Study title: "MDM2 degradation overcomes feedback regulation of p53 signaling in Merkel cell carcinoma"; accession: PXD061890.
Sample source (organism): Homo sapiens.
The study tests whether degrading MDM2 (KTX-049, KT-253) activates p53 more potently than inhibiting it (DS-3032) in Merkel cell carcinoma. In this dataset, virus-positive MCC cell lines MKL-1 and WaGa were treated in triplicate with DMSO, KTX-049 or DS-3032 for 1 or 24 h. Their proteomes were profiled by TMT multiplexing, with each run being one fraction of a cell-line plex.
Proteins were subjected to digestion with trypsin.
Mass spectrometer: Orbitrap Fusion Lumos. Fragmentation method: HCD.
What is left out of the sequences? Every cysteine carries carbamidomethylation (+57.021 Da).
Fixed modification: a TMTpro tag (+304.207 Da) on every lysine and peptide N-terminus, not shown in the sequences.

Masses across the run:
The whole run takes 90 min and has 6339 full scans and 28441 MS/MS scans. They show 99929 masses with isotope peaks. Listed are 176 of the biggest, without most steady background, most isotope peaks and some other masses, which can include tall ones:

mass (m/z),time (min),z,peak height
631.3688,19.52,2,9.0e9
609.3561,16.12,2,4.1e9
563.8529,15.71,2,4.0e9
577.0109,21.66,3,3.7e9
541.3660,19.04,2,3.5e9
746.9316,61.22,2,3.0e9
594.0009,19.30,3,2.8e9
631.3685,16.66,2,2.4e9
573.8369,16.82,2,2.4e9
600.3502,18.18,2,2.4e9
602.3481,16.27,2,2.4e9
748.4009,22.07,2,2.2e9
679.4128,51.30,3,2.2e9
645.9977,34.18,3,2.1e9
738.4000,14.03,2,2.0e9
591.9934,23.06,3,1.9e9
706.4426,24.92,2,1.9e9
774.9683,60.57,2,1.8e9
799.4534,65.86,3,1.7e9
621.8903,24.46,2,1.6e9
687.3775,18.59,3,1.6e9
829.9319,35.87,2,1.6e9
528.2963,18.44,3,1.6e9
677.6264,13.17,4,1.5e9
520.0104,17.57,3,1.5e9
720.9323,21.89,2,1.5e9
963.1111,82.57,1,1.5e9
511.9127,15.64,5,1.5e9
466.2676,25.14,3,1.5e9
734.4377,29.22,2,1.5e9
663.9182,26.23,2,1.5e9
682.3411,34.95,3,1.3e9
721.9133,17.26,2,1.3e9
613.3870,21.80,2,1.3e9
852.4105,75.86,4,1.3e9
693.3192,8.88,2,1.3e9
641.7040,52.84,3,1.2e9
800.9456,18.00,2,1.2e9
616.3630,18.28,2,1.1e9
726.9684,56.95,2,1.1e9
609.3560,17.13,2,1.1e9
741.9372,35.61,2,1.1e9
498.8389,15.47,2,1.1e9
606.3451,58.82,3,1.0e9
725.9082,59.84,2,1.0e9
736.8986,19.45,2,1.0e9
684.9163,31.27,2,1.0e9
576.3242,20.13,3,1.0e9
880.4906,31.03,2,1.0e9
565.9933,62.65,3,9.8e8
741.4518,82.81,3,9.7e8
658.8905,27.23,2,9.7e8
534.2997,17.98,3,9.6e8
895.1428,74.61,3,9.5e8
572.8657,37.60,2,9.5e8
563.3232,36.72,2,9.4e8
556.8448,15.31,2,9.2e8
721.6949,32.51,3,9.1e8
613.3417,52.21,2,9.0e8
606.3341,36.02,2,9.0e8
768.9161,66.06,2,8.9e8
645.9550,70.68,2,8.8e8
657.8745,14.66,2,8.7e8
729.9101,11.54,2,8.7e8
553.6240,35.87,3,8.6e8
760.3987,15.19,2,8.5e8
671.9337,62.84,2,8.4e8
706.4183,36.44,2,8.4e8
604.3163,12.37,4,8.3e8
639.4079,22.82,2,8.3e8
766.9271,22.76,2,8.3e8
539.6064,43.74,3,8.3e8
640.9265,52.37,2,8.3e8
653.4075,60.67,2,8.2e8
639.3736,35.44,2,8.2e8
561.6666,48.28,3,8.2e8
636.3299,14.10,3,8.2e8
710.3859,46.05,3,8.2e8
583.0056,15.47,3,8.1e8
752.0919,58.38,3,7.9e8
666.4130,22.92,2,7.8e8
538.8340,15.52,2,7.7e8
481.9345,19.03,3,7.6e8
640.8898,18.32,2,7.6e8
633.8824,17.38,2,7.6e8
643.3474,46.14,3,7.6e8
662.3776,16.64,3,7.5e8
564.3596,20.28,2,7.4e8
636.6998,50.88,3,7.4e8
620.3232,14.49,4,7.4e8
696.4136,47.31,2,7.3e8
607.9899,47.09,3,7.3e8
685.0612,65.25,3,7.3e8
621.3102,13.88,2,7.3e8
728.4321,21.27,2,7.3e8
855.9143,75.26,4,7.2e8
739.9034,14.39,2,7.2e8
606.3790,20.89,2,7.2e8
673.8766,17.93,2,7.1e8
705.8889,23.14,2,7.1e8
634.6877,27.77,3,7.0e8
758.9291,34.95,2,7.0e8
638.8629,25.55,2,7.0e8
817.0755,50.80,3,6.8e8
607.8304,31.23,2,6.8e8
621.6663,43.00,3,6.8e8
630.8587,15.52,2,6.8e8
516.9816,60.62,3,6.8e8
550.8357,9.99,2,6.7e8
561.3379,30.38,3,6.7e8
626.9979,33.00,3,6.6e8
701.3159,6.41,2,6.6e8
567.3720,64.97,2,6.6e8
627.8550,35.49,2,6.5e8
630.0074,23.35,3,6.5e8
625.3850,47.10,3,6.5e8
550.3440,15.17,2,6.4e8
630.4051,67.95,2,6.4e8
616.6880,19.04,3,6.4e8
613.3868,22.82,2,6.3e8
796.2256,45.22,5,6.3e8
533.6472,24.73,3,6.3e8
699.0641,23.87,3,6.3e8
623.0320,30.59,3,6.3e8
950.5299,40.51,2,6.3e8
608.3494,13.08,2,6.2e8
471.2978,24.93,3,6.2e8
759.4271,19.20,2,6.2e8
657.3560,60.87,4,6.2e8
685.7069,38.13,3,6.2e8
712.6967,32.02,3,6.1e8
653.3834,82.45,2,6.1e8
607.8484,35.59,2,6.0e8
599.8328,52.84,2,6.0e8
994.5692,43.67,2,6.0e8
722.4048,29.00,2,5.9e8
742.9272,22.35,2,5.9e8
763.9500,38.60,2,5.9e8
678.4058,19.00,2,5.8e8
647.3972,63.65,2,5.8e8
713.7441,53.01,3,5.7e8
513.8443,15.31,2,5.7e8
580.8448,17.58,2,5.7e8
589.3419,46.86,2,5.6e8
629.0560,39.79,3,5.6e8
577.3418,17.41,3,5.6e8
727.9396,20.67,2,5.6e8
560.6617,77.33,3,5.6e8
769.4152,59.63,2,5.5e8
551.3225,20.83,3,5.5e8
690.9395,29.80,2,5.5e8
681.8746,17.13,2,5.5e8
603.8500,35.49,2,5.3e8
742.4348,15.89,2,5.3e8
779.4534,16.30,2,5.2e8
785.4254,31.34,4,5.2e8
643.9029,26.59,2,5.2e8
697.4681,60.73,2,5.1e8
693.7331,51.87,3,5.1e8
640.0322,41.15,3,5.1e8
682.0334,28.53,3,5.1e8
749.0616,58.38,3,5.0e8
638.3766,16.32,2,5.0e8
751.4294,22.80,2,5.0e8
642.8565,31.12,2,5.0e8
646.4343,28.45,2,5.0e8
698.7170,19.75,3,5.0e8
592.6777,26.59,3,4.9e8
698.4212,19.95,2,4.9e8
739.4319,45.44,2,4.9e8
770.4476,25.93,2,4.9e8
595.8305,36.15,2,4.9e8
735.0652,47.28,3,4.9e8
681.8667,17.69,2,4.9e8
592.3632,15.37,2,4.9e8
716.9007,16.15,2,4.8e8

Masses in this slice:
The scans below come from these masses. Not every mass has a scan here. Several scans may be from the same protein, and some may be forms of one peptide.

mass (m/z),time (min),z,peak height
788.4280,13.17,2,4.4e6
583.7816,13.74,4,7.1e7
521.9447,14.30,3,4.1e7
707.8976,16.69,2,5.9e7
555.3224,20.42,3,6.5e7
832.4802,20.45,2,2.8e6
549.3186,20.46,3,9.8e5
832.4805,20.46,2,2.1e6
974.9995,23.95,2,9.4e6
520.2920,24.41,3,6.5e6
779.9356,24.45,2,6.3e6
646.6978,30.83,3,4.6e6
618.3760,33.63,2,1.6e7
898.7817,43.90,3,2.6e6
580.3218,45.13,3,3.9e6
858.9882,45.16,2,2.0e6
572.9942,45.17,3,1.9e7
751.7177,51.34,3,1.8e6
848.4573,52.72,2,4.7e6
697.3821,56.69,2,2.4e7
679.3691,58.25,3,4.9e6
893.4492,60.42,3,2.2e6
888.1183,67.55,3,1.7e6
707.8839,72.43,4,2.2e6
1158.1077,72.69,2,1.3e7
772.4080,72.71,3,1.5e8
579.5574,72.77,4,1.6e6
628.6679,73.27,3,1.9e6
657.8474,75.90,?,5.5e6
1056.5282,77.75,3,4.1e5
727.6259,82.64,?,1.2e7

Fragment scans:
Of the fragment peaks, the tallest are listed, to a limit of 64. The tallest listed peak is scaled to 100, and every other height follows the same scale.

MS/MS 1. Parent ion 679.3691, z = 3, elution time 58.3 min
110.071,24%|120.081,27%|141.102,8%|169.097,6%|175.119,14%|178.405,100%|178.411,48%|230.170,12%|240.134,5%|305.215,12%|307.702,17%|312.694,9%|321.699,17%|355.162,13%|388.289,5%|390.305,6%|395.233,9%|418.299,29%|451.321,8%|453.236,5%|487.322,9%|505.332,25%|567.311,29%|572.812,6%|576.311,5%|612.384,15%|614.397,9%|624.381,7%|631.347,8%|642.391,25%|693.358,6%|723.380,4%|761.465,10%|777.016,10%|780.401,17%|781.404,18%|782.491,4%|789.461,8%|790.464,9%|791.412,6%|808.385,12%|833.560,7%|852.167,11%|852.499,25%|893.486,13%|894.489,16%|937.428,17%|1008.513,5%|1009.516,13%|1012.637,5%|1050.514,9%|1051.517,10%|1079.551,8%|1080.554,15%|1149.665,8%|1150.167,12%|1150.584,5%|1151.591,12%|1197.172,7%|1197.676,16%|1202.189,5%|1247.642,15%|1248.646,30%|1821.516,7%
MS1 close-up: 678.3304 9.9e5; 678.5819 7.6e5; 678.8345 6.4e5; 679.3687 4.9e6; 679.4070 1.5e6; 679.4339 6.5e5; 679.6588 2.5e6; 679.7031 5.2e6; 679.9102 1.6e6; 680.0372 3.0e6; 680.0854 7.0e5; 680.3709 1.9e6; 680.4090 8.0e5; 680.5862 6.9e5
Annotated peaks: 175.12: y1 +R, 576.31: y5, 723.38: y6 +F, 780.40: y7 +G, 893.49: y8 +L, 1008.51: y9 +D, 1079.55: y10 +A, 1150.58: y11 +A, 1247.64: y12 +P, 418.30: b1 +I, 505.33: b2 +S, 642.39: b3 +H, 321.70: b3++, 789.46: b4 +F, 395.23: b4++, 487.32: b2-H2O, 624.38: b3-H2O, 312.69: b3-H2O++, 390.31: a1, 614.40: a3, 761.47: a4, 240.13: int(PAA), 355.16: int(PAAD), 110.07: H immonium, 120.08: F immonium, 305.22: tag ion
Top hit: ISHFPAADLGFSVSQR (0.99)
Protein: Abnormal spindle-like microcephaly-associated protein (ASPM, Q8IZT6)

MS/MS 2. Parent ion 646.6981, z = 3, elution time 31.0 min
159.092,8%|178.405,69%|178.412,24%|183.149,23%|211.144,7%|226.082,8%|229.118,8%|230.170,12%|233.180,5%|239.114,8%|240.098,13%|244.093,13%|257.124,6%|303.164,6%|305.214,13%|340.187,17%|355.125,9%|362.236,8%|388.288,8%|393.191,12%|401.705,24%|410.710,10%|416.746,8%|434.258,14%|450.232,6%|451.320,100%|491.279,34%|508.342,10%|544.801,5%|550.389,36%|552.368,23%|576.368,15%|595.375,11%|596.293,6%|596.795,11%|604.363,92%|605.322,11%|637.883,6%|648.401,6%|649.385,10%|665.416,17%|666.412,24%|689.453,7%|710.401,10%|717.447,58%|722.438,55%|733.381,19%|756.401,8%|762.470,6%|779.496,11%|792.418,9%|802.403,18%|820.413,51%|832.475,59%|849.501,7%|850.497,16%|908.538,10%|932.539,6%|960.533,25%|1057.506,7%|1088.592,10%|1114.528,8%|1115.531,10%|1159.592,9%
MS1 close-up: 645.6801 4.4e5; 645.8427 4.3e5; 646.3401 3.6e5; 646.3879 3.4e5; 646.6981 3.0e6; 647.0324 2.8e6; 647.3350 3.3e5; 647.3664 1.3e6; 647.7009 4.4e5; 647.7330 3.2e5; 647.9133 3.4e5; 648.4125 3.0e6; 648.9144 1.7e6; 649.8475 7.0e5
Annotated peaks: 451.32: y1 +K, 550.39: y2 +V, 665.42: y3 +D, 722.44: y4 +G, 850.50: y5 +Q, 434.26: b1 +E, 491.28: b2 +G, 604.36: b3 +L, 717.45: b4 +L, 832.48: b5 +D, 960.53: b6 +Q, 1088.59: b7 +Q, 416.75: y5-H2O++, 544.80: y7-H2O++, 576.37: a3, 689.45: a4, 932.54: a6, 229.12: int(LD), 244.09: int(DQ), 257.12: int(QQ), 305.21: tag ion
Top hit: EGLLDQQQGDVK (0.99)
Protein: Unhealthy ribosome biogenesis protein 2 homolog (URB2, Q14146)

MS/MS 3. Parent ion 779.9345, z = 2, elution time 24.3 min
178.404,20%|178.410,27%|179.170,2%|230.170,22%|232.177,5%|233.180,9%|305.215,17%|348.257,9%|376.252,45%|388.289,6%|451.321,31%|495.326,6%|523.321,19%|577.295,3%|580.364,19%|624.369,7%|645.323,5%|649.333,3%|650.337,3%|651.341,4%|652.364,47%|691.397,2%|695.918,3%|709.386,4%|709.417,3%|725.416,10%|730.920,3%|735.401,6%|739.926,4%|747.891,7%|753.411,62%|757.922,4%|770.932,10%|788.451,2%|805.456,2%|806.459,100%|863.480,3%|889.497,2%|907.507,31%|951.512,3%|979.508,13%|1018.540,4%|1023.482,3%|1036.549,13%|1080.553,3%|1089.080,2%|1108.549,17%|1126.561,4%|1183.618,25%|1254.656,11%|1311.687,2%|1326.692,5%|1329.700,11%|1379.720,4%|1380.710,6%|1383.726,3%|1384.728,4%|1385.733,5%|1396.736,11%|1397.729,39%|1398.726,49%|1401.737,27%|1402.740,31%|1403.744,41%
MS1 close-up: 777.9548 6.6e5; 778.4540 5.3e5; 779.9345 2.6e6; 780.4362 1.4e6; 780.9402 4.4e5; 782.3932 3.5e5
Annotated peaks: 451.32: y1 +K, 580.36: y2 +E, 806.46: y4 +PE, 907.51: y5 +T, 1036.55: y6 +E, 1183.62: y7 +F, 376.25: b1 +A, 523.32: b2 +F, 652.36: b3 +E, 753.41: b4 +T, 979.51: b6 +PE, 1108.55: b7 +E, 691.40: y3-H2O, 788.45: y4-H2O, 889.50: y5-H2O, 1018.54: y6-H2O, 735.40: b4-H2O, 348.26: a1, 495.33: a2, 624.37: a3, 725.42: a4, 951.51: a6, 1080.55: a7, 770.93: prec-H2O++, 305.22: tag ion
Top hit: AFETPEEK (0.99)
Protein: Splicing factor Cactin (CACTIN, Q8WUQ7)

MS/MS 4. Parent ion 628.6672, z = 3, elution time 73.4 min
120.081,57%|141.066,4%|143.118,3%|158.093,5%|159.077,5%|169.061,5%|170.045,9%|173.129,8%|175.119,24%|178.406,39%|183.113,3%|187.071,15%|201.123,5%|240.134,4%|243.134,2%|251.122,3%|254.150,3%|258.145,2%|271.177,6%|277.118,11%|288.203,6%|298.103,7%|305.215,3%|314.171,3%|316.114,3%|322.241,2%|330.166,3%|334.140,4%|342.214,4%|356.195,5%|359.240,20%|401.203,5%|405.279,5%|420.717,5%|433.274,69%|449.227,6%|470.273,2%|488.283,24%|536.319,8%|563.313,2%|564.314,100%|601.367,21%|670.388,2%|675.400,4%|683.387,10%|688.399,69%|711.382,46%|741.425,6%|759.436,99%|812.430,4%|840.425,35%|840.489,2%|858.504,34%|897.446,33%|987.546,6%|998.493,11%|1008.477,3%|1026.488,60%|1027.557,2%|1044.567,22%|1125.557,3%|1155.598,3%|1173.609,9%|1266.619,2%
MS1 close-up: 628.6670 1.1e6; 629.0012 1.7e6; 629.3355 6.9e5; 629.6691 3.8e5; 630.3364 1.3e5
Annotated peaks: 175.12: y1 +R, 288.20: y2 +L, 359.24: y3 +A, 488.28: y4 +E, 601.37: y5 +L, 688.40: y6 +S, 759.44: y7 +A, 858.50: y8 +V, 987.55: y9 +E, 1044.57: y10 +G, 1173.61: y11 +E, 433.27: b1 +Q, 564.31: b2 +M, 711.38: b3 +F, 840.43: b4 +E, 897.45: b5 +G, 1026.49: b6 +E, 1125.56: b7 +V, 158.09: y1-NH3, 271.18: y2-NH3, 342.21: y3-NH3, 470.27: y4-H2O, 670.39: y6-H2O, 741.43: y7-H2O, 840.49: y8-H2O, 1155.60: y11-H2O, 1008.48: b6-H2O, 405.28: a1, 536.32: a2, 683.39: a3, 812.43: a4, 998.49: a6, 141.07: int(AS-H2O), 159.08: int(AS), 169.06: int(EG-H2O), 173.13: int(SL-CO), 183.11: int(SL-H2O), 187.07: int(EG), 201.12: int(SL), 240.13: int(VAS-H2O), 243.13: int(LE), 258.15: int(VAS), 277.12: int(FE), 298.10: int(EGE-H2O), 314.17: int(LEA), 316.11: int(EGE), 330.17: int(SLE), 334.14: int(FEG), 401.20: int(ASLE), 120.08: F immonium, 305.22: tag ion
Top hit: QMFEGEVASLEALR (0.99)
Protein: Fructosamine-3-kinase (FN3K, Q9H479)

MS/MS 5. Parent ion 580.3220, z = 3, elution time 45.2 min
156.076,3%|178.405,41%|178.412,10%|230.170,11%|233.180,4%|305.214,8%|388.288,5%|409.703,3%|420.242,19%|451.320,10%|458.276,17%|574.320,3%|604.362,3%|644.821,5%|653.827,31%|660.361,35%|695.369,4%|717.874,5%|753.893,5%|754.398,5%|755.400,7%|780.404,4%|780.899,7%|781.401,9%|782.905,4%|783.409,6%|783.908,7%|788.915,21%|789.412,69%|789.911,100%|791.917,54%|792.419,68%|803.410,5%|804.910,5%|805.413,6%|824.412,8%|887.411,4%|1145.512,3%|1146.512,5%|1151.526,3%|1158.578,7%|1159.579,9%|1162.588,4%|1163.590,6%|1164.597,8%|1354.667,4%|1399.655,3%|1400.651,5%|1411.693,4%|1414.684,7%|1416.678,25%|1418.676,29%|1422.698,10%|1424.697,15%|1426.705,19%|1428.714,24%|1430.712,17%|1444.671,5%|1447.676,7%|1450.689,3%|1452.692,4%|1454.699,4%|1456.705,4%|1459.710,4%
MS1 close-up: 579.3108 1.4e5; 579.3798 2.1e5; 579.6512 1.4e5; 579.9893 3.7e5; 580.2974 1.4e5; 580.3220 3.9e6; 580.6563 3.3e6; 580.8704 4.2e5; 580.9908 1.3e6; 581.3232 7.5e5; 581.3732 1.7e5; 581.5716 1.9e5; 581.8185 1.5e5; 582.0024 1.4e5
Annotated peaks: nothing assigned
Top hit: unassigned

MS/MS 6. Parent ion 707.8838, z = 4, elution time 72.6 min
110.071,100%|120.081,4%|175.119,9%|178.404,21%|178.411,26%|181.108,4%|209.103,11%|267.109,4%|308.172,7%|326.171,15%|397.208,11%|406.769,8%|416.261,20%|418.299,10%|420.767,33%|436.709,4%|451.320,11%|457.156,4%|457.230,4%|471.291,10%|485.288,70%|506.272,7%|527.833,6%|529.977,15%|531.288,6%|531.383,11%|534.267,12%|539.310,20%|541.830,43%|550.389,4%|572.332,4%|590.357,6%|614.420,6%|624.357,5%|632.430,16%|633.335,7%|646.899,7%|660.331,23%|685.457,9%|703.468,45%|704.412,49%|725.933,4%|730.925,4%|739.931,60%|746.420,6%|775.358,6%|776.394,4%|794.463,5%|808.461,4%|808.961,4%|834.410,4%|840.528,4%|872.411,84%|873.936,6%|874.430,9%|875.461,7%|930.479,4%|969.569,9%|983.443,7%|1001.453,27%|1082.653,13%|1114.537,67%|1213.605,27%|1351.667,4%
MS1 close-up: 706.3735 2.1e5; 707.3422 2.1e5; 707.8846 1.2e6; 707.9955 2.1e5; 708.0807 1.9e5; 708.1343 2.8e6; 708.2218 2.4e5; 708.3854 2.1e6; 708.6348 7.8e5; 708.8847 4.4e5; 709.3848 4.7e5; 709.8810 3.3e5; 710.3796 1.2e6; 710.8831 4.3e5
Annotated peaks: 175.12: y1 +R, 416.26: y3 +LQ, 531.29: y4 +D, 660.33: y5 +E, 775.36: y6 +D, 872.41: y7 +P, 436.71: y7++, 1001.45: y8 +E, 1114.54: y9 +L, 1213.61: y10 +V, 873.94: y15++, 930.48: y16++ +L, 418.30: b1 +L, 531.38: b2 +L, 632.43: b3 +T, 703.47: b4 +A, 840.53: b5 +H, 420.77: b5++, 969.57: b6 +E, 485.29: b6++, 1082.65: b7 +L, 541.83: b7++, 590.36: b8++ +P, 646.90: b9++ +L, 704.41: b10++ +D, 739.93: b11++ +A, 808.46: b12++ +H, 539.31: b12+++, 572.33: b13+++ +V, 983.44: y8-H2O, 614.42: b3-H2O, 685.46: b4-H2O, 730.93: b11-H2O++, 181.11: int(AH-CO), 209.10: int(AH), 267.11: int(HE), 308.17: int(AHV), 326.17: int(PLD), 397.21: int(PLDA), 457.16: int(PDED), 534.27: int(PLDAH), 633.34: int(PLDAHV), 110.07: H immonium, 808.96: b12++ iso1, 874.43: y15++ iso1
Top hit: LLTAHELPLDAHVLEPDEDLQR (0.99)
Protein: Splicing factor Cactin (CACTIN, Q8WUQ7)

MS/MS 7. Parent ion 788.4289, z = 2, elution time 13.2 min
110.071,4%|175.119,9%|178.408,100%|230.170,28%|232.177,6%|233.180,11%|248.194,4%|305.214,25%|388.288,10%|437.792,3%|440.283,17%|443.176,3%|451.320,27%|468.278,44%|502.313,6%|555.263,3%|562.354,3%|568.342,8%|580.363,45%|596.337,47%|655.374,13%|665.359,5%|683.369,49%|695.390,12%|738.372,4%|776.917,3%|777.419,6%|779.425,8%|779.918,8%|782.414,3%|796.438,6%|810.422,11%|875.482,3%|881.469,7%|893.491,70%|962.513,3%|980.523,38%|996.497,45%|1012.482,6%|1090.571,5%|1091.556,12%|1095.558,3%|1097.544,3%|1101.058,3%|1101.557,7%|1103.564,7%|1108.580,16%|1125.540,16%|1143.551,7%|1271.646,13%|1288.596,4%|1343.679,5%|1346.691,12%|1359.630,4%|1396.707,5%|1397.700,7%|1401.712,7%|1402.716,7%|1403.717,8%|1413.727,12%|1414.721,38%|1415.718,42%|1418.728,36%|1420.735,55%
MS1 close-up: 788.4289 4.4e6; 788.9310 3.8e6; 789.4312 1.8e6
Annotated peaks: nothing assigned
Top hit: no peptide assigned

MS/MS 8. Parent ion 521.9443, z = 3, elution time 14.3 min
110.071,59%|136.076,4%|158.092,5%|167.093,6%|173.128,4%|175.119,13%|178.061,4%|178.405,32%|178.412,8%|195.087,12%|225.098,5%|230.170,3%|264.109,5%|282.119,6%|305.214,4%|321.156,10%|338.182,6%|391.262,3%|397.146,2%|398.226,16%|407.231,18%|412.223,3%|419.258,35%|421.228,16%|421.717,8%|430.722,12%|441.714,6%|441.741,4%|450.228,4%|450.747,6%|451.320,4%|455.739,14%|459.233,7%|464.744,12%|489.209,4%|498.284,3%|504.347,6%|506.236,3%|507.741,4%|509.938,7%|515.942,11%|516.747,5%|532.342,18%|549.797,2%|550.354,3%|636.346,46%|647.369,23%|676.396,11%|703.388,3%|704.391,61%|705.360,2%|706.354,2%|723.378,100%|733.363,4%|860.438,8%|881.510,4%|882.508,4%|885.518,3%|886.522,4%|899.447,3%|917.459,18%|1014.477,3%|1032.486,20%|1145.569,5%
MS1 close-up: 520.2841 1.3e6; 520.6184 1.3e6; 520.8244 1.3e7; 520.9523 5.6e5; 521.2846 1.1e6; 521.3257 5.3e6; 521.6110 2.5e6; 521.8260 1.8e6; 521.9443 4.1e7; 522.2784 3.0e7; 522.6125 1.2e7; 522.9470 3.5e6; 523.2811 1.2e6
Annotated peaks: 175.12: y1 +R, 338.18: y2 +Y, 636.35: y5 +IGQ, 723.38: y6 +S, 860.44: y7 +H, 430.72: y7++, 917.46: y8 +G, 459.23: y8++, 1032.49: y9 +N[Deamidated], 516.75: y9++, 1145.57: y10 +L, 419.26: b1 +N, 532.34: b2 +L, 647.37: b3 +N[Deamidated], 704.39: b4 +G, 421.23: b5++ +H, 464.74: b6++ +S, 549.80: b8++ +IG, 158.09: y1-NH3, 321.16: y2-NH3, 506.24: y4-NH3, 706.35: y6-NH3, 421.72: y7-H2O++, 899.45: y8-H2O, 450.23: y8-H2O++, 1014.48: y9-H2O, 507.74: y9-H2O++, 412.22: b5-H2O++, 455.74: b6-H2O++, 391.26: a1, 504.35: a2, 676.40: a4, 515.94: prec-H2O+++, 167.09: int(GH-CO), 195.09: int(GH), 225.10: int(HS), 264.11: int(GHS-H2O), 282.12: int(GHS), 397.15: int(N[Deamidated]GHS), 110.07: H immonium, 136.08: Y immonium, 305.21: tag ion
Top hit: NLN[Deamidated]GHSIGQYR (0.99)
Protein: Methionine aminopeptidase 2 (METAP2, P50579)

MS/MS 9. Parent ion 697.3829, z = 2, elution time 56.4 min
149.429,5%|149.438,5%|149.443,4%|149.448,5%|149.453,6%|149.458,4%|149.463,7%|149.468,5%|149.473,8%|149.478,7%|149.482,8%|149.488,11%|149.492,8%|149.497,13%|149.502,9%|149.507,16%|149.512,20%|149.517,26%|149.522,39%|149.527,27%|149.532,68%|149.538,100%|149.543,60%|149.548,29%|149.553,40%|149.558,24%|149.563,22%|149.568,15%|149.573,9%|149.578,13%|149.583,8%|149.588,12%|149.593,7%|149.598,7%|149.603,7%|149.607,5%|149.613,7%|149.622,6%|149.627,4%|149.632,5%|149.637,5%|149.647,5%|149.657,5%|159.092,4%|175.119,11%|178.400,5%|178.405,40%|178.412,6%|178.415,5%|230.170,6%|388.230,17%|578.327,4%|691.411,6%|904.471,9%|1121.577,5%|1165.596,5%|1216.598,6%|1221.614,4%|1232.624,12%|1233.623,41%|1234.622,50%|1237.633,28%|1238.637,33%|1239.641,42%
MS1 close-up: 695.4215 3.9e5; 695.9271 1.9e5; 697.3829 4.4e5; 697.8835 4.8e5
Annotated peaks: 175.12: y1 +R, 388.23: y4 +GGV, 578.33: b2 +WS, 691.41: b3 +L, 159.09: W immonium
Top hit: WSLWEGGVR (0.45) or anything else (0.55)
Protein: Arylsulfatase B (ARSB, P15848), if the peptide is right

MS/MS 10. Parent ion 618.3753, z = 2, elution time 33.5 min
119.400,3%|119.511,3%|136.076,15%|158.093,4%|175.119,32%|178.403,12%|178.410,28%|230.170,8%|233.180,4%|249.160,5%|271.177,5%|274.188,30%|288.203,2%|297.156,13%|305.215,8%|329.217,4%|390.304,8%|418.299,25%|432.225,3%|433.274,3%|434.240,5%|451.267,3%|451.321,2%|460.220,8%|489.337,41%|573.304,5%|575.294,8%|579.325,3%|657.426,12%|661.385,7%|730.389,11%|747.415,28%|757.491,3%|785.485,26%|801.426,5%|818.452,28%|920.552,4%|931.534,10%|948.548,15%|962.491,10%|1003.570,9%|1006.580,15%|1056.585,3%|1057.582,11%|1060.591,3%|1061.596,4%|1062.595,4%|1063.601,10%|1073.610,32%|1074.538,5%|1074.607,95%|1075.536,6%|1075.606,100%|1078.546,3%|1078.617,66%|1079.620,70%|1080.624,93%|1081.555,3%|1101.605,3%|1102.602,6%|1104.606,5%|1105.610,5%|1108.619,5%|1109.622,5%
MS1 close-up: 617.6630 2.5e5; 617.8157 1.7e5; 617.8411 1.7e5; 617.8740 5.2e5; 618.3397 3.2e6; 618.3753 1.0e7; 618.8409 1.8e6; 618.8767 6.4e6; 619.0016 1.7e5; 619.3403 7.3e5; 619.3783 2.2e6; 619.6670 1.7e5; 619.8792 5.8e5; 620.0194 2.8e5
Annotated peaks: 175.12: y1 +R, 288.20: y2 +I, 451.27: y3 +Y, 579.33: y4 +Q, 747.42: y6 +PA, 818.45: y7 +A, 418.30: b1 +L, 489.34: b2 +A, 657.43: b4 +PA, 785.49: b5 +Q, 948.55: b6 +Y, 158.09: y1-NH3, 271.18: y2-NH3, 434.24: y3-NH3, 730.39: y6-NH3, 801.43: y7-NH3, 390.30: a1, 757.49: a5, 920.55: a6, 297.16: int(PAQ), 460.22: int(PAQY), 573.30: int(PAQYI), 136.08: Y immonium, 305.22: tag ion
Top hit: LAPAQYIR (0.99)
Protein: SNW domain-containing protein 1 (SNW1, Q13573)

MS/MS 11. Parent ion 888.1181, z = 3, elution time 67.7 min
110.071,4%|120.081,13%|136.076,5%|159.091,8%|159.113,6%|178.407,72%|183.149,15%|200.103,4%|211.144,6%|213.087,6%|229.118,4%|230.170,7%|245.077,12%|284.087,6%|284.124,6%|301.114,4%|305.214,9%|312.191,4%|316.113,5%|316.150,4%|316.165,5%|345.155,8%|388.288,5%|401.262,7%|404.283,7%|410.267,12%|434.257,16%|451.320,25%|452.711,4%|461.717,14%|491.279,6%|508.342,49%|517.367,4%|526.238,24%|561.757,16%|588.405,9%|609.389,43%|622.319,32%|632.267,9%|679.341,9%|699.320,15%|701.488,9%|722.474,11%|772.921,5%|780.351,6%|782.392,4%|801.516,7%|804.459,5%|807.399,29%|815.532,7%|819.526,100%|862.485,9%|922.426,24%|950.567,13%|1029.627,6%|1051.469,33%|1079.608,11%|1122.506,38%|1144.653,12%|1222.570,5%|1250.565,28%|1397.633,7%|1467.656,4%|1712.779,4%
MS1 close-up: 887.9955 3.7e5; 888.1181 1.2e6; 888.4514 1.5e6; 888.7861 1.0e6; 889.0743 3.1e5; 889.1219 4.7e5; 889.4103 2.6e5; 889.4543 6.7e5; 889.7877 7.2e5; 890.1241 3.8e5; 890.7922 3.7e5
Annotated peaks: 451.32: y1 +K, 508.34: y2 +G, 609.39: y3 +T, 722.47: y4 +L, 819.53: y5 +P, 410.27: y5++, 950.57: y6 +M, 1079.61: y7 +E, 434.26: b1 +E, 491.28: b2 +G, 622.32: b3 +M, 679.34: b4 +G, 807.40: b5 +Q, 922.43: b6 +D, 1051.47: b7 +E, 1122.51: b8 +A, 1250.57: b9 +Q, 1397.63: b10 +F, 1712.78: b13 +SVE, 801.52: y5-H2O, 401.26: y5-H2O++, 1222.57: a9, 183.15: int(PL-CO), 200.10: int(AQ), 211.14: int(PL), 229.12: int(VE), 245.08: int(DE), 301.11: int(GQD), 312.19: int(PLT), 316.11: int(DEA), 316.15: int(SVE), 120.08: F immonium, 305.21: tag ion
Top hit: EGMGQDEAQFSVEMPLTGK (0.99)
Protein: Splicing factor Cactin (CACTIN, Q8WUQ7)

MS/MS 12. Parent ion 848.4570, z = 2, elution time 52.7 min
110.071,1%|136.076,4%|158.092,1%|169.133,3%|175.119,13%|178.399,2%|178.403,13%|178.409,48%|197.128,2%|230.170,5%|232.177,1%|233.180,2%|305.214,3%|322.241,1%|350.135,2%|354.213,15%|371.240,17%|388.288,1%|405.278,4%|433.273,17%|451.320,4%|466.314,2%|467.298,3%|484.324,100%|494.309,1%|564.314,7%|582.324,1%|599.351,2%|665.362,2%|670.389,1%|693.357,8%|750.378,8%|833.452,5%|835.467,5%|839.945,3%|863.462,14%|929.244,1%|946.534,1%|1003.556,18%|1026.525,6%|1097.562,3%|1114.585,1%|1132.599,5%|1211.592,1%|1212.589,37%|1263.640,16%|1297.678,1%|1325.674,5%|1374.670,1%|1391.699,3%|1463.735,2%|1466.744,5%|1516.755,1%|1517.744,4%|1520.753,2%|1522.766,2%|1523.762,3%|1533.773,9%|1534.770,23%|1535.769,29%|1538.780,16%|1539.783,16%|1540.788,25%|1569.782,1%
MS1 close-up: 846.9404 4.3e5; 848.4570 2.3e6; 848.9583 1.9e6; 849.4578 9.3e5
Annotated peaks: 175.12: y1 +R, 371.24: y3 +PV, 484.32: y4 +I, 599.35: y5 +D, 670.39: y6 +A, 833.45: y7 +Y, 946.53: y8 +I, 1003.56: y9 +G, 1132.60: y10 +E, 1263.64: y11 +M, 433.27: b1 +Q, 564.31: b2 +M, 693.36: b3 +E, 750.38: b4 +G, 863.46: b5 +I, 1026.53: b6 +Y, 1097.56: b7 +A, 1212.59: b8 +D, 1325.67: b9 +I, 158.09: y1-NH3, 354.21: y3-NH3, 466.31: y4-H2O, 467.30: y4-NH3, 582.32: y5-NH3, 1114.59: y10-H2O, 405.28: a1, 665.36: a3, 835.47: a5, 1297.68: a9, 839.95: prec-NH3++, 169.13: int(PV-CO), 197.13: int(PV), 350.14: int(YAD), 136.08: Y immonium, 305.21: tag ion
Top hit: QMEGIYADIPVR (0.99)
Protein: Nuclear prelamin A recognition factor (NARF, Q9UHQ1)

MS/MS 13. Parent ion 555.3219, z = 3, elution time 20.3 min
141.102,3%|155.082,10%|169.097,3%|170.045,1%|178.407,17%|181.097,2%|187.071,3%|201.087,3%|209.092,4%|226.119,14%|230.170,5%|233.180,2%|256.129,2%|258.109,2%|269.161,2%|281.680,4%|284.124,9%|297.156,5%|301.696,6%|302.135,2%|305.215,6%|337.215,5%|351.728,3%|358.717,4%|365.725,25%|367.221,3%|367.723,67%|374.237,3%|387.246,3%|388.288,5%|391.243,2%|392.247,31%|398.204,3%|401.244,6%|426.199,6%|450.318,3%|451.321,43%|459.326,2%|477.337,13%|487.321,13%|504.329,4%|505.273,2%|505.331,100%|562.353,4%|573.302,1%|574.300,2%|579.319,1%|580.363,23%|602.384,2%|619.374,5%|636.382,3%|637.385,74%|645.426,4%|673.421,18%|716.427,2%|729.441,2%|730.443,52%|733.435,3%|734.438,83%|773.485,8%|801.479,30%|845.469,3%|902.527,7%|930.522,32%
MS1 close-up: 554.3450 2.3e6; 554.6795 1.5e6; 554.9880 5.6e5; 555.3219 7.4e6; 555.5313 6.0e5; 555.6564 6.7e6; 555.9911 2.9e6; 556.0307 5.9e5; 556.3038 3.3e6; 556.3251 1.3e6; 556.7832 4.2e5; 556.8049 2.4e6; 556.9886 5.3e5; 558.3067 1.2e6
Annotated peaks: 451.32: y1 +K, 580.36: y2 +E, 637.39: y3 +G, 734.44: y4 +P, 367.72: y4++, 392.25: b1 +S, 505.33: b2 +I, 602.38: b3 +P, 673.42: b4 +A, 730.44: b5 +G, 801.48: b6 +A, 930.52: b7 +E, 562.35: y2-H2O, 281.68: y2-H2O++, 619.37: y3-H2O, 716.43: y4-H2O, 358.72: y4-H2O++, 845.47: y5-H2O, 487.32: b2-H2O, 477.34: a2, 645.43: a4, 773.49: a6, 902.53: a7, 141.10: int(PA-CO), 155.08: int(PG), 169.10: int(PA), 187.07: int(GE), 201.09: int(AE), 226.12: int(PAG), 258.11: int(GAE), 284.12: int(EPG), 297.16: int(PAGA), 426.20: int(PAGAE), 305.22: tag ion
Top hit: SIPAGAEPGEK (0.99)
Protein: Jupiter microtubule associated homolog 2 (JPT2, Q9H910)

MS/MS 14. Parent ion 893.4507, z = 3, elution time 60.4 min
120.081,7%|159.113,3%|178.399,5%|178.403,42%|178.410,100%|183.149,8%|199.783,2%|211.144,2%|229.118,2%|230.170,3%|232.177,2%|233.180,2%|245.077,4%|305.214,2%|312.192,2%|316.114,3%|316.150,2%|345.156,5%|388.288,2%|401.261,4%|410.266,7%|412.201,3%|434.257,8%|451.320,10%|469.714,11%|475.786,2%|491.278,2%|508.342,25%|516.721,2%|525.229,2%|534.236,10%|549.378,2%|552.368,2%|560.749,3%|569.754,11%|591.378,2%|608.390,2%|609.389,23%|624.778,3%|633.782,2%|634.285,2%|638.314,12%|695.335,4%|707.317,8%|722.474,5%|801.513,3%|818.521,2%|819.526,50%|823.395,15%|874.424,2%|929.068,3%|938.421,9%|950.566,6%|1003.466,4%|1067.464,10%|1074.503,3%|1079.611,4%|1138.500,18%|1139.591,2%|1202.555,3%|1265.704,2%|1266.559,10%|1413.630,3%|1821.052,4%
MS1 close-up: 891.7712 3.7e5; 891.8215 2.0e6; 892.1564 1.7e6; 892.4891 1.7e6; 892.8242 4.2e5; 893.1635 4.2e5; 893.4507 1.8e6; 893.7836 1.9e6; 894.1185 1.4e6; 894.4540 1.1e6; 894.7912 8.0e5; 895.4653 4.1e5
Against scan 11, this peptide measures about 16.00 Da heavier. Shared peaks include scan 11's y1, y2, y3, y4, y5, y5++, y6 and y7. Moved by the same mass: scan 11's b3 to 638.31, b4 to 695.34, b5 to 823.40, b6 to 938.42, b7 to 1067.46.
Annotated peaks: 451.32: y1 +K, 508.34: y2 +G, 609.39: y3 +T, 722.47: y4 +L, 819.53: y5 +P, 410.27: y5++, 950.57: y6 +M, 475.79: y6++, 1079.61: y7 +E, 1265.70: y9 +SV, 434.26: b1 +E, 491.28: b2 +G, 638.31: b3 +M[Oxidation], 695.34: b4 +G, 823.40: b5 +Q, 938.42: b6 +D, 1067.46: b7 +E, 1138.50: b8 +A, 1266.56: b9 +Q, 1413.63: b10 +F, 591.38: y3-H2O, 801.51: y5-H2O, 401.26: y5-H2O++, 874.42: b6-CH4SO, 1003.47: b7-CH4SO, 1074.50: b8-CH4SO, 1202.56: b9-CH4SO, 183.15: int(PL-CO), 211.14: int(PL), 229.12: int(VE), 245.08: int(DE), 312.19: int(PLT), 316.11: int(DEA), 316.15: int(SVE), 120.08: F immonium, 305.21: tag ion
Top hit: EGM[Oxidation]GQDEAQFSVEMPLTGK (0.99)
Protein: Splicing factor Cactin (CACTIN, Q8WUQ7)

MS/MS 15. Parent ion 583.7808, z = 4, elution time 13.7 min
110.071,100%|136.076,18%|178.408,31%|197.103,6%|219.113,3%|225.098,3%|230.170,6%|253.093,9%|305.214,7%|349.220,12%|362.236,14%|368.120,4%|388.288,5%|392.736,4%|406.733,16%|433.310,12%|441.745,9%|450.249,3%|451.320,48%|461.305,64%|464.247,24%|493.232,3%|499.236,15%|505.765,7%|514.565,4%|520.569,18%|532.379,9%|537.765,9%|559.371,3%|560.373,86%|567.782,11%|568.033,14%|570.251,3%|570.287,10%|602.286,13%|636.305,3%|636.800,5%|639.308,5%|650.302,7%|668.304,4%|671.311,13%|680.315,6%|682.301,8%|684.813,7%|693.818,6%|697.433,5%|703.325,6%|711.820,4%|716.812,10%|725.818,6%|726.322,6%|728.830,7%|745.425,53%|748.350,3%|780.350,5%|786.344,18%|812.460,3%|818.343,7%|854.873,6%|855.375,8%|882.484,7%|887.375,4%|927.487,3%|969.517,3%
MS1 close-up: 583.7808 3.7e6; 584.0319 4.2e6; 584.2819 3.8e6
Annotated peaks: 451.32: y1 +K, 745.43: y3 +YM, 882.48: y4 +H, 441.75: y4++, 969.52: y5 +S, 818.34: y10++, 362.24: b1 +G, 461.31: b2 +V, 560.37: b3 +V, 697.43: b4 +H, 349.22: b4++, 812.46: b5 +D, 406.73: b5++, 927.49: b6 +D, 464.25: b6++, 537.77: b7++ +M[Oxidation], 602.29: b8++ +E, 682.30: b9++ +C, 725.82: b10++ +S, 786.34: y10-CH4SO++, 716.81: b10-H2O++, 433.31: a2, 532.38: a3, 567.78: prec-CH4SO++++, 197.10: int(SH-CO), 225.10: int(SH), 253.09: int(HD), 368.12: int(HDD), 110.07: H immonium, 136.08: Y immonium, 305.21: tag ion, 568.03: prec-CH4SO++++ iso1, 726.32: b10++ iso1
Top hit: GVVHDDM[Oxidation]ECSHYMK (0.99)
Protein: Methionine aminopeptidase 2 (METAP2, P50579)

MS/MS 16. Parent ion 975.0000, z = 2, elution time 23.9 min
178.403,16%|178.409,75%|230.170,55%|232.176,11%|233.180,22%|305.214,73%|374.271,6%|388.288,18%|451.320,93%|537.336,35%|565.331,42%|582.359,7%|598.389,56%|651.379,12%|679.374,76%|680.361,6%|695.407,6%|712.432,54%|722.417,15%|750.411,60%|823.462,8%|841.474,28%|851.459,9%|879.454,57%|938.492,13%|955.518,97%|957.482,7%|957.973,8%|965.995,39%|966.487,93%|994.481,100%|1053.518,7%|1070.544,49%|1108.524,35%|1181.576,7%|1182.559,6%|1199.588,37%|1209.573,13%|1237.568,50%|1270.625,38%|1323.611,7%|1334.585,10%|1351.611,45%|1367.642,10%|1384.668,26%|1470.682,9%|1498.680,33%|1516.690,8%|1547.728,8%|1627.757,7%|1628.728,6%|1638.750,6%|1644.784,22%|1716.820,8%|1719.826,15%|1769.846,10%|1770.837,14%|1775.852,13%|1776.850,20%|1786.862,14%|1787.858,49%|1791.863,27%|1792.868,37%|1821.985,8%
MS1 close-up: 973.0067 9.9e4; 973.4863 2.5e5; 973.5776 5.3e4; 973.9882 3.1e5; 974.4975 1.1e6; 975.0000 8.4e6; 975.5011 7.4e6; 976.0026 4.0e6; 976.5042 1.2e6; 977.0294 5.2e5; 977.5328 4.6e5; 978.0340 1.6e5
Annotated peaks: nothing assigned
Top hit: no confident match

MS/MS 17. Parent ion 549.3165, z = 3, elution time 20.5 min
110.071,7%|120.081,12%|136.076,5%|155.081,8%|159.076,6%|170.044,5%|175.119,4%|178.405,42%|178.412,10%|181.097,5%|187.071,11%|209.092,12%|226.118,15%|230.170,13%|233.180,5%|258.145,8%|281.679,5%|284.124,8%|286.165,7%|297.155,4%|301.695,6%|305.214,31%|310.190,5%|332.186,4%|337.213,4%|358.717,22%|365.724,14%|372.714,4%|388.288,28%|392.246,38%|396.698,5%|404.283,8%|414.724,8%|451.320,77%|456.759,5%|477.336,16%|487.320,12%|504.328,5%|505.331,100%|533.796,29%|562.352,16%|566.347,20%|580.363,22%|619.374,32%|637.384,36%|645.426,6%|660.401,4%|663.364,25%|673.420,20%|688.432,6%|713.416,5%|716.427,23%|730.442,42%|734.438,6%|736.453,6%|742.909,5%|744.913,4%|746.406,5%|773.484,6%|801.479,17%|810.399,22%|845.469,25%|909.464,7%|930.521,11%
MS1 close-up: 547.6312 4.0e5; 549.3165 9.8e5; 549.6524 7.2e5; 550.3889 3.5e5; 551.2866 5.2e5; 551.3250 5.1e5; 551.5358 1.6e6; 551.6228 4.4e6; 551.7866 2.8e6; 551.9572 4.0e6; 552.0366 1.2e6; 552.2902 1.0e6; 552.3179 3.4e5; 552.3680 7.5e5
Annotated peaks: nothing assigned
Top hit: no peptide assigned

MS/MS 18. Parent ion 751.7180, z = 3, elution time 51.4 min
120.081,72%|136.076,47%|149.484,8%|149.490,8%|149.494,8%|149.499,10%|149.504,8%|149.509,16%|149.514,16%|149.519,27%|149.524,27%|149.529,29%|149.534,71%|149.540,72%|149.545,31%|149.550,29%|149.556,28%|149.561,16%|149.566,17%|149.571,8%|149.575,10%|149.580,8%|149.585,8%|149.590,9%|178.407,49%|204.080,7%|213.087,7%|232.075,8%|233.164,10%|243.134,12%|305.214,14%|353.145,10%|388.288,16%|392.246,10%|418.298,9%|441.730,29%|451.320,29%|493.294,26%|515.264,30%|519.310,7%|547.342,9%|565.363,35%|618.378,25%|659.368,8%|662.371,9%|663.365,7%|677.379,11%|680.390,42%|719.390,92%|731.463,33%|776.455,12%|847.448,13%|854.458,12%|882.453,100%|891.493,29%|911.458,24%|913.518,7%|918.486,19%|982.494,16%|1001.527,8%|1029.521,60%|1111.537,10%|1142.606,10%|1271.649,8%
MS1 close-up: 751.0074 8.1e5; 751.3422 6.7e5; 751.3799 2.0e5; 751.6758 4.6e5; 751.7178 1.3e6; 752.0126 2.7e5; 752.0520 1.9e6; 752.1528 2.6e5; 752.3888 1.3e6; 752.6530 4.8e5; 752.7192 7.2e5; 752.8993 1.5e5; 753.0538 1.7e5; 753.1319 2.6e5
Annotated peaks: 451.32: y1 +K, 565.36: y2 +N, 680.39: y3 +D, 911.46: y5 +CA, 982.49: y6 +A, 1111.54: y7 +E, 392.25: b1 +S, 493.29: b2 +T, 719.39: b4 +PE, 882.45: b5 +Y, 1029.52: b6 +F, 1142.61: b7 +L, 1271.65: b8 +E, 663.37: y3-NH3, 854.46: a5, 1001.53: a6, 204.08: int(AC-CO), 232.08: int(AC), 243.13: int(LE), 120.08: F immonium, 136.08: Y immonium, 305.21: tag ion
Top hit: STPEYFLEACADNK (0.99)
Protein: Splicing factor Cactin (CACTIN, Q8WUQ7)

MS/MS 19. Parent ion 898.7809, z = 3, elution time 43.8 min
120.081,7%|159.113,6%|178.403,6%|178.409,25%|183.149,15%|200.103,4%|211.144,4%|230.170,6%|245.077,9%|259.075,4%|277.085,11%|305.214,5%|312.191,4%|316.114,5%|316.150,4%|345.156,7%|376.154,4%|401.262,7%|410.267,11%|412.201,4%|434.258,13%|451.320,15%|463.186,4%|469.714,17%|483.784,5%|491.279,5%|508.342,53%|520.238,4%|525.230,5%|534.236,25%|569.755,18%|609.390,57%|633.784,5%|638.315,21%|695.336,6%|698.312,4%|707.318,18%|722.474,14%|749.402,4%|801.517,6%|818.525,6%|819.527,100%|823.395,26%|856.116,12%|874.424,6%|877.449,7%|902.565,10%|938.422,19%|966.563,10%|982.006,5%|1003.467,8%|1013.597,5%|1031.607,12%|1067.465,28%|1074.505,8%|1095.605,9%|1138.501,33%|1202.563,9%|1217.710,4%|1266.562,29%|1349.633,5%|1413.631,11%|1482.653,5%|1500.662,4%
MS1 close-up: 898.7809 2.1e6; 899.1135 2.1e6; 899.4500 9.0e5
Against scan 14, the neutral mass is about 15.99 Da heavier. The peaks in common include that scan's b9, b10, y1, y2, y3, y4, y5 and y5++. Moved by the same mass, divided by the ion's charge: that scan's y6 to 966.56, y6++ to 483.78, y7 to 1095.61.
Annotated peaks: 451.32: y1 +K, 508.34: y2 +G, 609.39: y3 +T, 722.47: y4 +L, 819.53: y5 +P, 410.27: y5++, 966.56: y6 +M[Oxidation], 483.78: y6++, 1095.61: y7 +E, 434.26: b1 +E, 491.28: b2 +G, 638.32: b3 +M[Oxidation], 695.34: b4 +G, 823.40: b5 +Q, 938.42: b6 +D, 1067.47: b7 +E, 1138.50: b8 +A, 1266.56: b9 +Q, 1413.63: b10 +F, 1500.66: b11 +S, 801.52: y5-H2O, 401.26: y5-H2O++, 902.57: y6-CH4SO, 1031.61: y7-CH4SO, 1217.71: y9-CH4SO, 874.42: b6-CH4SO, 1003.47: b7-CH4SO, 1074.51: b8-CH4SO, 1202.56: b9-CH4SO, 1349.63: b10-CH4SO, 1482.65: b11-H2O, 877.45: prec-CH4SO+++, 183.15: int(PL-CO), 200.10: int(AQ), 211.14: int(PL), 245.08: int(DE), 259.08: int(EM[Oxidation]-H2O), 277.09: int(EM[Oxidation]), 312.19: int(PLT), 316.11: int(DEA), 316.15: int(SVE), 376.15: int(VEM[Oxidation]), 463.19: int(SVEM[Oxidation]), 120.08: F immonium, 305.21: tag ion
Top hit: EGM[Oxidation]GQDEAQFSVEM[Oxidation]PLTGK (0.99)
Protein: Splicing factor Cactin (CACTIN, Q8WUQ7)

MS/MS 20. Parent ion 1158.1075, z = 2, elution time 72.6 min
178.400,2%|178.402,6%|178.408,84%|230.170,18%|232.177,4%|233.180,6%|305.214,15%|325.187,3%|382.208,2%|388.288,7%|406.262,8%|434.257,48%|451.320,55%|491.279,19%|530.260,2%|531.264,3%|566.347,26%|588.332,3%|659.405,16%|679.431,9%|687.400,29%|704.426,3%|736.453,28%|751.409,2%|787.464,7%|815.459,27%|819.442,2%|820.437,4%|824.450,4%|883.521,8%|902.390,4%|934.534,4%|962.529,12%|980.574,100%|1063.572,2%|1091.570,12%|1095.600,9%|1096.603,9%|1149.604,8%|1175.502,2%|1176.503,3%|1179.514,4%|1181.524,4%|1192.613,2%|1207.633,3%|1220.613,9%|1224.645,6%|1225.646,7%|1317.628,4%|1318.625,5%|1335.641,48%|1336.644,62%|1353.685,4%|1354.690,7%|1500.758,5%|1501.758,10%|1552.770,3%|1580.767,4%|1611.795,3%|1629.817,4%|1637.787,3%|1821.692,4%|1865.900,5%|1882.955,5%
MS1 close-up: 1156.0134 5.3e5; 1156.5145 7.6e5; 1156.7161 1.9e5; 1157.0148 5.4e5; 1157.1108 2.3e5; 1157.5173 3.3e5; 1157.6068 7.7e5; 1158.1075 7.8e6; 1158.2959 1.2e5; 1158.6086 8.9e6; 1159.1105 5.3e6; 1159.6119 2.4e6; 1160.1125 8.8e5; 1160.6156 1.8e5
Annotated peaks: 451.32: y1 +K, 566.35: y2 +D, 679.43: y3 +L, 736.45: y4 +G, 883.52: y5 +F, 980.57: y6 +P, 1095.60: y7 +D, 1224.65: y8 +E, 1353.69: y9 +E, 1500.76: y10 +F, 434.26: b1 +E, 491.28: b2 +G, 588.33: b3 +P, 687.40: b4 +V, 815.46: b5 +Q, 962.53: b6 +F, 1091.57: b7 +E, 1220.61: b8 +E, 1335.64: b9 +D, 1611.80: y11-NH3, 1317.63: b9-H2O, 1318.63: b9-NH3, 406.26: a1, 659.41: a4, 787.46: a5, 934.53: a6, 1063.57: a7, 1192.61: a8, 1149.60: prec-NH3++, 325.19: int(PVQ), 382.21: int(GPVQ), 530.26: int(PFGLD), 305.21: tag ion, 1096.60: y7 iso1, 1225.65: y8 iso1, 1336.64: b9 iso1, 1354.69: y9 iso1
Top hit: EGPVQFEEDPFGLDK (0.99)
Protein: SNW domain-containing protein 1 (SNW1, Q13573)

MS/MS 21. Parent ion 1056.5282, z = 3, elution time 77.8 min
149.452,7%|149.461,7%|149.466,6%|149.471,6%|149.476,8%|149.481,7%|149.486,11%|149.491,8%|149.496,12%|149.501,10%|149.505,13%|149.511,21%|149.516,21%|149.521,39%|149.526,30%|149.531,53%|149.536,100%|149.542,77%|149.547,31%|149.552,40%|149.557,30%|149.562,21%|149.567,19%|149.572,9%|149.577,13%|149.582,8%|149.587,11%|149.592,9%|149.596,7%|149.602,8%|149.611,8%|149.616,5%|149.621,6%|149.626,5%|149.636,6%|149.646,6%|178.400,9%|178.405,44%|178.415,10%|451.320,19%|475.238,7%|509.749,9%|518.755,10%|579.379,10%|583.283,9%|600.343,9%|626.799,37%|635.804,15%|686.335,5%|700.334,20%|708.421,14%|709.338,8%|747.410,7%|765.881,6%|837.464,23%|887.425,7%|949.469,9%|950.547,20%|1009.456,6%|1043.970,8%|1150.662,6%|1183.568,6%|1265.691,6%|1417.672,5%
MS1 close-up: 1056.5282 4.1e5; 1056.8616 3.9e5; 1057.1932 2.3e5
Annotated peaks: 451.32: y1 +K, 579.38: y2 +Q, 708.42: y3 +E, 837.46: y4 +E, 950.55: y5 +L, 1150.66: y7 +SL, 1265.69: y8 +D, 600.34: b3 +GTH, 747.41: b4 +F, 949.47: b6 +SD, 475.24: b6++, 518.76: b7++ +S, 1183.57: b8 +F, 635.80: b9++ +S, 1417.67: b10 +F, 709.34: b10++, 765.88: b11++ +I, 887.43: b13++ +NE, 1009.46: b15++ +ED, 509.75: b7-H2O++, 583.28: b8-H2O++, 626.80: b9-H2O++, 700.33: b10-H2O++, 1043.97: b16-H2O++
Top hit: GTHFSDSFSFINEEDSLLEEQK (0.99)
Protein: Centrosomal P4.1-associated protein (CPAP, Q9HC77)

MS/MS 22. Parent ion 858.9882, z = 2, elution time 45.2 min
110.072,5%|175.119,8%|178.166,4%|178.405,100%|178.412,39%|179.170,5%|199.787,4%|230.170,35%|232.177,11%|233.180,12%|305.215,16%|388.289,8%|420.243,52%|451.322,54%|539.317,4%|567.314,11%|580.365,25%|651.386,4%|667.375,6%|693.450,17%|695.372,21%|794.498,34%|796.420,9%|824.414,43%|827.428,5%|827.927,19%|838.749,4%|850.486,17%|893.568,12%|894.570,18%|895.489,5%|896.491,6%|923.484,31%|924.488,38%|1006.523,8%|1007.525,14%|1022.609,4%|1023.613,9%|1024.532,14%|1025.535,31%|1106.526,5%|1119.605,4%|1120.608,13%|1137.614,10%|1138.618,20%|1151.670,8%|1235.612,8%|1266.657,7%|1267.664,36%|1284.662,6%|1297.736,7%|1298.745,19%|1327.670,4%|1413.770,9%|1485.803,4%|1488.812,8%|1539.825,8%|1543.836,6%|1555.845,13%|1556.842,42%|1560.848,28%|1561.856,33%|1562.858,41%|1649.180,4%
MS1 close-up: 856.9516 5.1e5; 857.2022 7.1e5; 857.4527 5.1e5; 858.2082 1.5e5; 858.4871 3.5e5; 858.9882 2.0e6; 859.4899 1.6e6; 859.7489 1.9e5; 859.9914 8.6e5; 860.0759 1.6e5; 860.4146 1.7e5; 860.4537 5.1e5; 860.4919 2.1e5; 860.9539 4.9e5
Annotated peaks: 451.32: y1 +K, 580.37: y2 +E, 693.45: y3 +L, 794.50: y4 +T, 893.57: y5 +V, 1022.61: y6 +E, 1297.74: y8 +FQ, 420.24: b1 +D, 567.31: b2 +F, 695.37: b3 +Q, 824.41: b4 +E, 923.48: b5 +V, 1024.53: b6 +T, 1137.61: b7 +L, 1266.66: b8 +E, 1006.52: b6-H2O, 1119.61: b7-H2O, 539.32: a2, 667.38: a3, 796.42: a4, 895.49: a5, 305.22: tag ion, 896.49: a5 iso1
Top hit: DFQEVTLEK (0.99)
Protein: Nuclear prelamin A recognition factor (NARF, Q9UHQ1) (or a close relative)

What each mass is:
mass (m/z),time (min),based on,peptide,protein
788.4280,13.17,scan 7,not assigned,-
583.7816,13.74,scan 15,GVVHDDM[Oxidation]ECSHYMK,METAP2
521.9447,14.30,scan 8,NLN[Deamidated]GHSIGQYR,METAP2
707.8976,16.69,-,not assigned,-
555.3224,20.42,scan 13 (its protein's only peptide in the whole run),SIPAGAEPGEK,JPT2 (rests on one peptide)
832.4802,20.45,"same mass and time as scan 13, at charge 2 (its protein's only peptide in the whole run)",SIPAGAEPGEK,JPT2 (rests on one peptide)
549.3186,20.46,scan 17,not assigned,-
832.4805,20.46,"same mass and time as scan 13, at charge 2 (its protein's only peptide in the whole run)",SIPAGAEPGEK,JPT2 (rests on one peptide)
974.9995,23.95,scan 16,not assigned,-
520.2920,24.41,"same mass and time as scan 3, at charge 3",AFETPEEK,CACTIN
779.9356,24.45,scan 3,AFETPEEK,CACTIN
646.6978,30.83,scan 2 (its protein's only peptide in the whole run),EGLLDQQQGDVK,URB2 (rests on one peptide)
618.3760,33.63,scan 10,LAPAQYIR,SNW1
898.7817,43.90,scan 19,EGM[Oxidation]GQDEAQFSVEM[Oxidation]PLTGK,CACTIN
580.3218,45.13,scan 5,not assigned,-
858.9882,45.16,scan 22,DFQEVTLEK,NARF (or a close relative)
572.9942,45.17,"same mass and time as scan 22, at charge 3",DFQEVTLEK,NARF (or a close relative)
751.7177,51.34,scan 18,STPEYFLEACADNK,CACTIN
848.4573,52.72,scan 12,QMEGIYADIPVR,NARF
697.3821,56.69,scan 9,WSLWEGGVR (only a guess),"ARSB, if the peptide is right"
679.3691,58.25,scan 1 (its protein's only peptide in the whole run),ISHFPAADLGFSVSQR,ASPM (rests on one peptide)
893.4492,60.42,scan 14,EGM[Oxidation]GQDEAQFSVEMPLTGK,CACTIN
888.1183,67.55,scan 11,EGMGQDEAQFSVEMPLTGK,CACTIN
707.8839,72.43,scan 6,LLTAHELPLDAHVLEPDEDLQR,CACTIN
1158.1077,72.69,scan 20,EGPVQFEEDPFGLDK,SNW1
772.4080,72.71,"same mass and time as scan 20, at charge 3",EGPVQFEEDPFGLDK,SNW1
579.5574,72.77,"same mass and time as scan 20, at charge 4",EGPVQFEEDPFGLDK,SNW1
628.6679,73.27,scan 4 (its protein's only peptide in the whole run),QMFEGEVASLEALR,FN3K (rests on one peptide)
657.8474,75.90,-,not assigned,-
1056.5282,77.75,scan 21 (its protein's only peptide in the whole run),GTHFSDSFSFINEEDSLLEEQK,CPAP (rests on one peptide)
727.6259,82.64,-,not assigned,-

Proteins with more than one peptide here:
- Scans 3, 6, 11, 14, 18 and 19: 4 peptides of Splicing factor Cactin (CACTIN, Q8WUQ7). These scans cover residues 159-166, 563-584, 612-630 and 690-703 of its 758 residues.
- Scans 8 and 15: 2 peptides of Methionine aminopeptidase 2 (METAP2, P50579). These scans cover residues 327-337 and 372-385 of its 478 residues.
- Scans 10 and 20: 2 peptides of SNW domain-containing protein 1 (SNW1, Q13573). These scans cover residues 171-178 and 489-503 of its 536 residues.
- Scans 12 and 22: 2 peptides of Nuclear prelamin A recognition factor (NARF, Q9UHQ1). These scans cover residues 327-335 and 399-410 of its 456 residues. 1 of the peptides could also come from a close relative.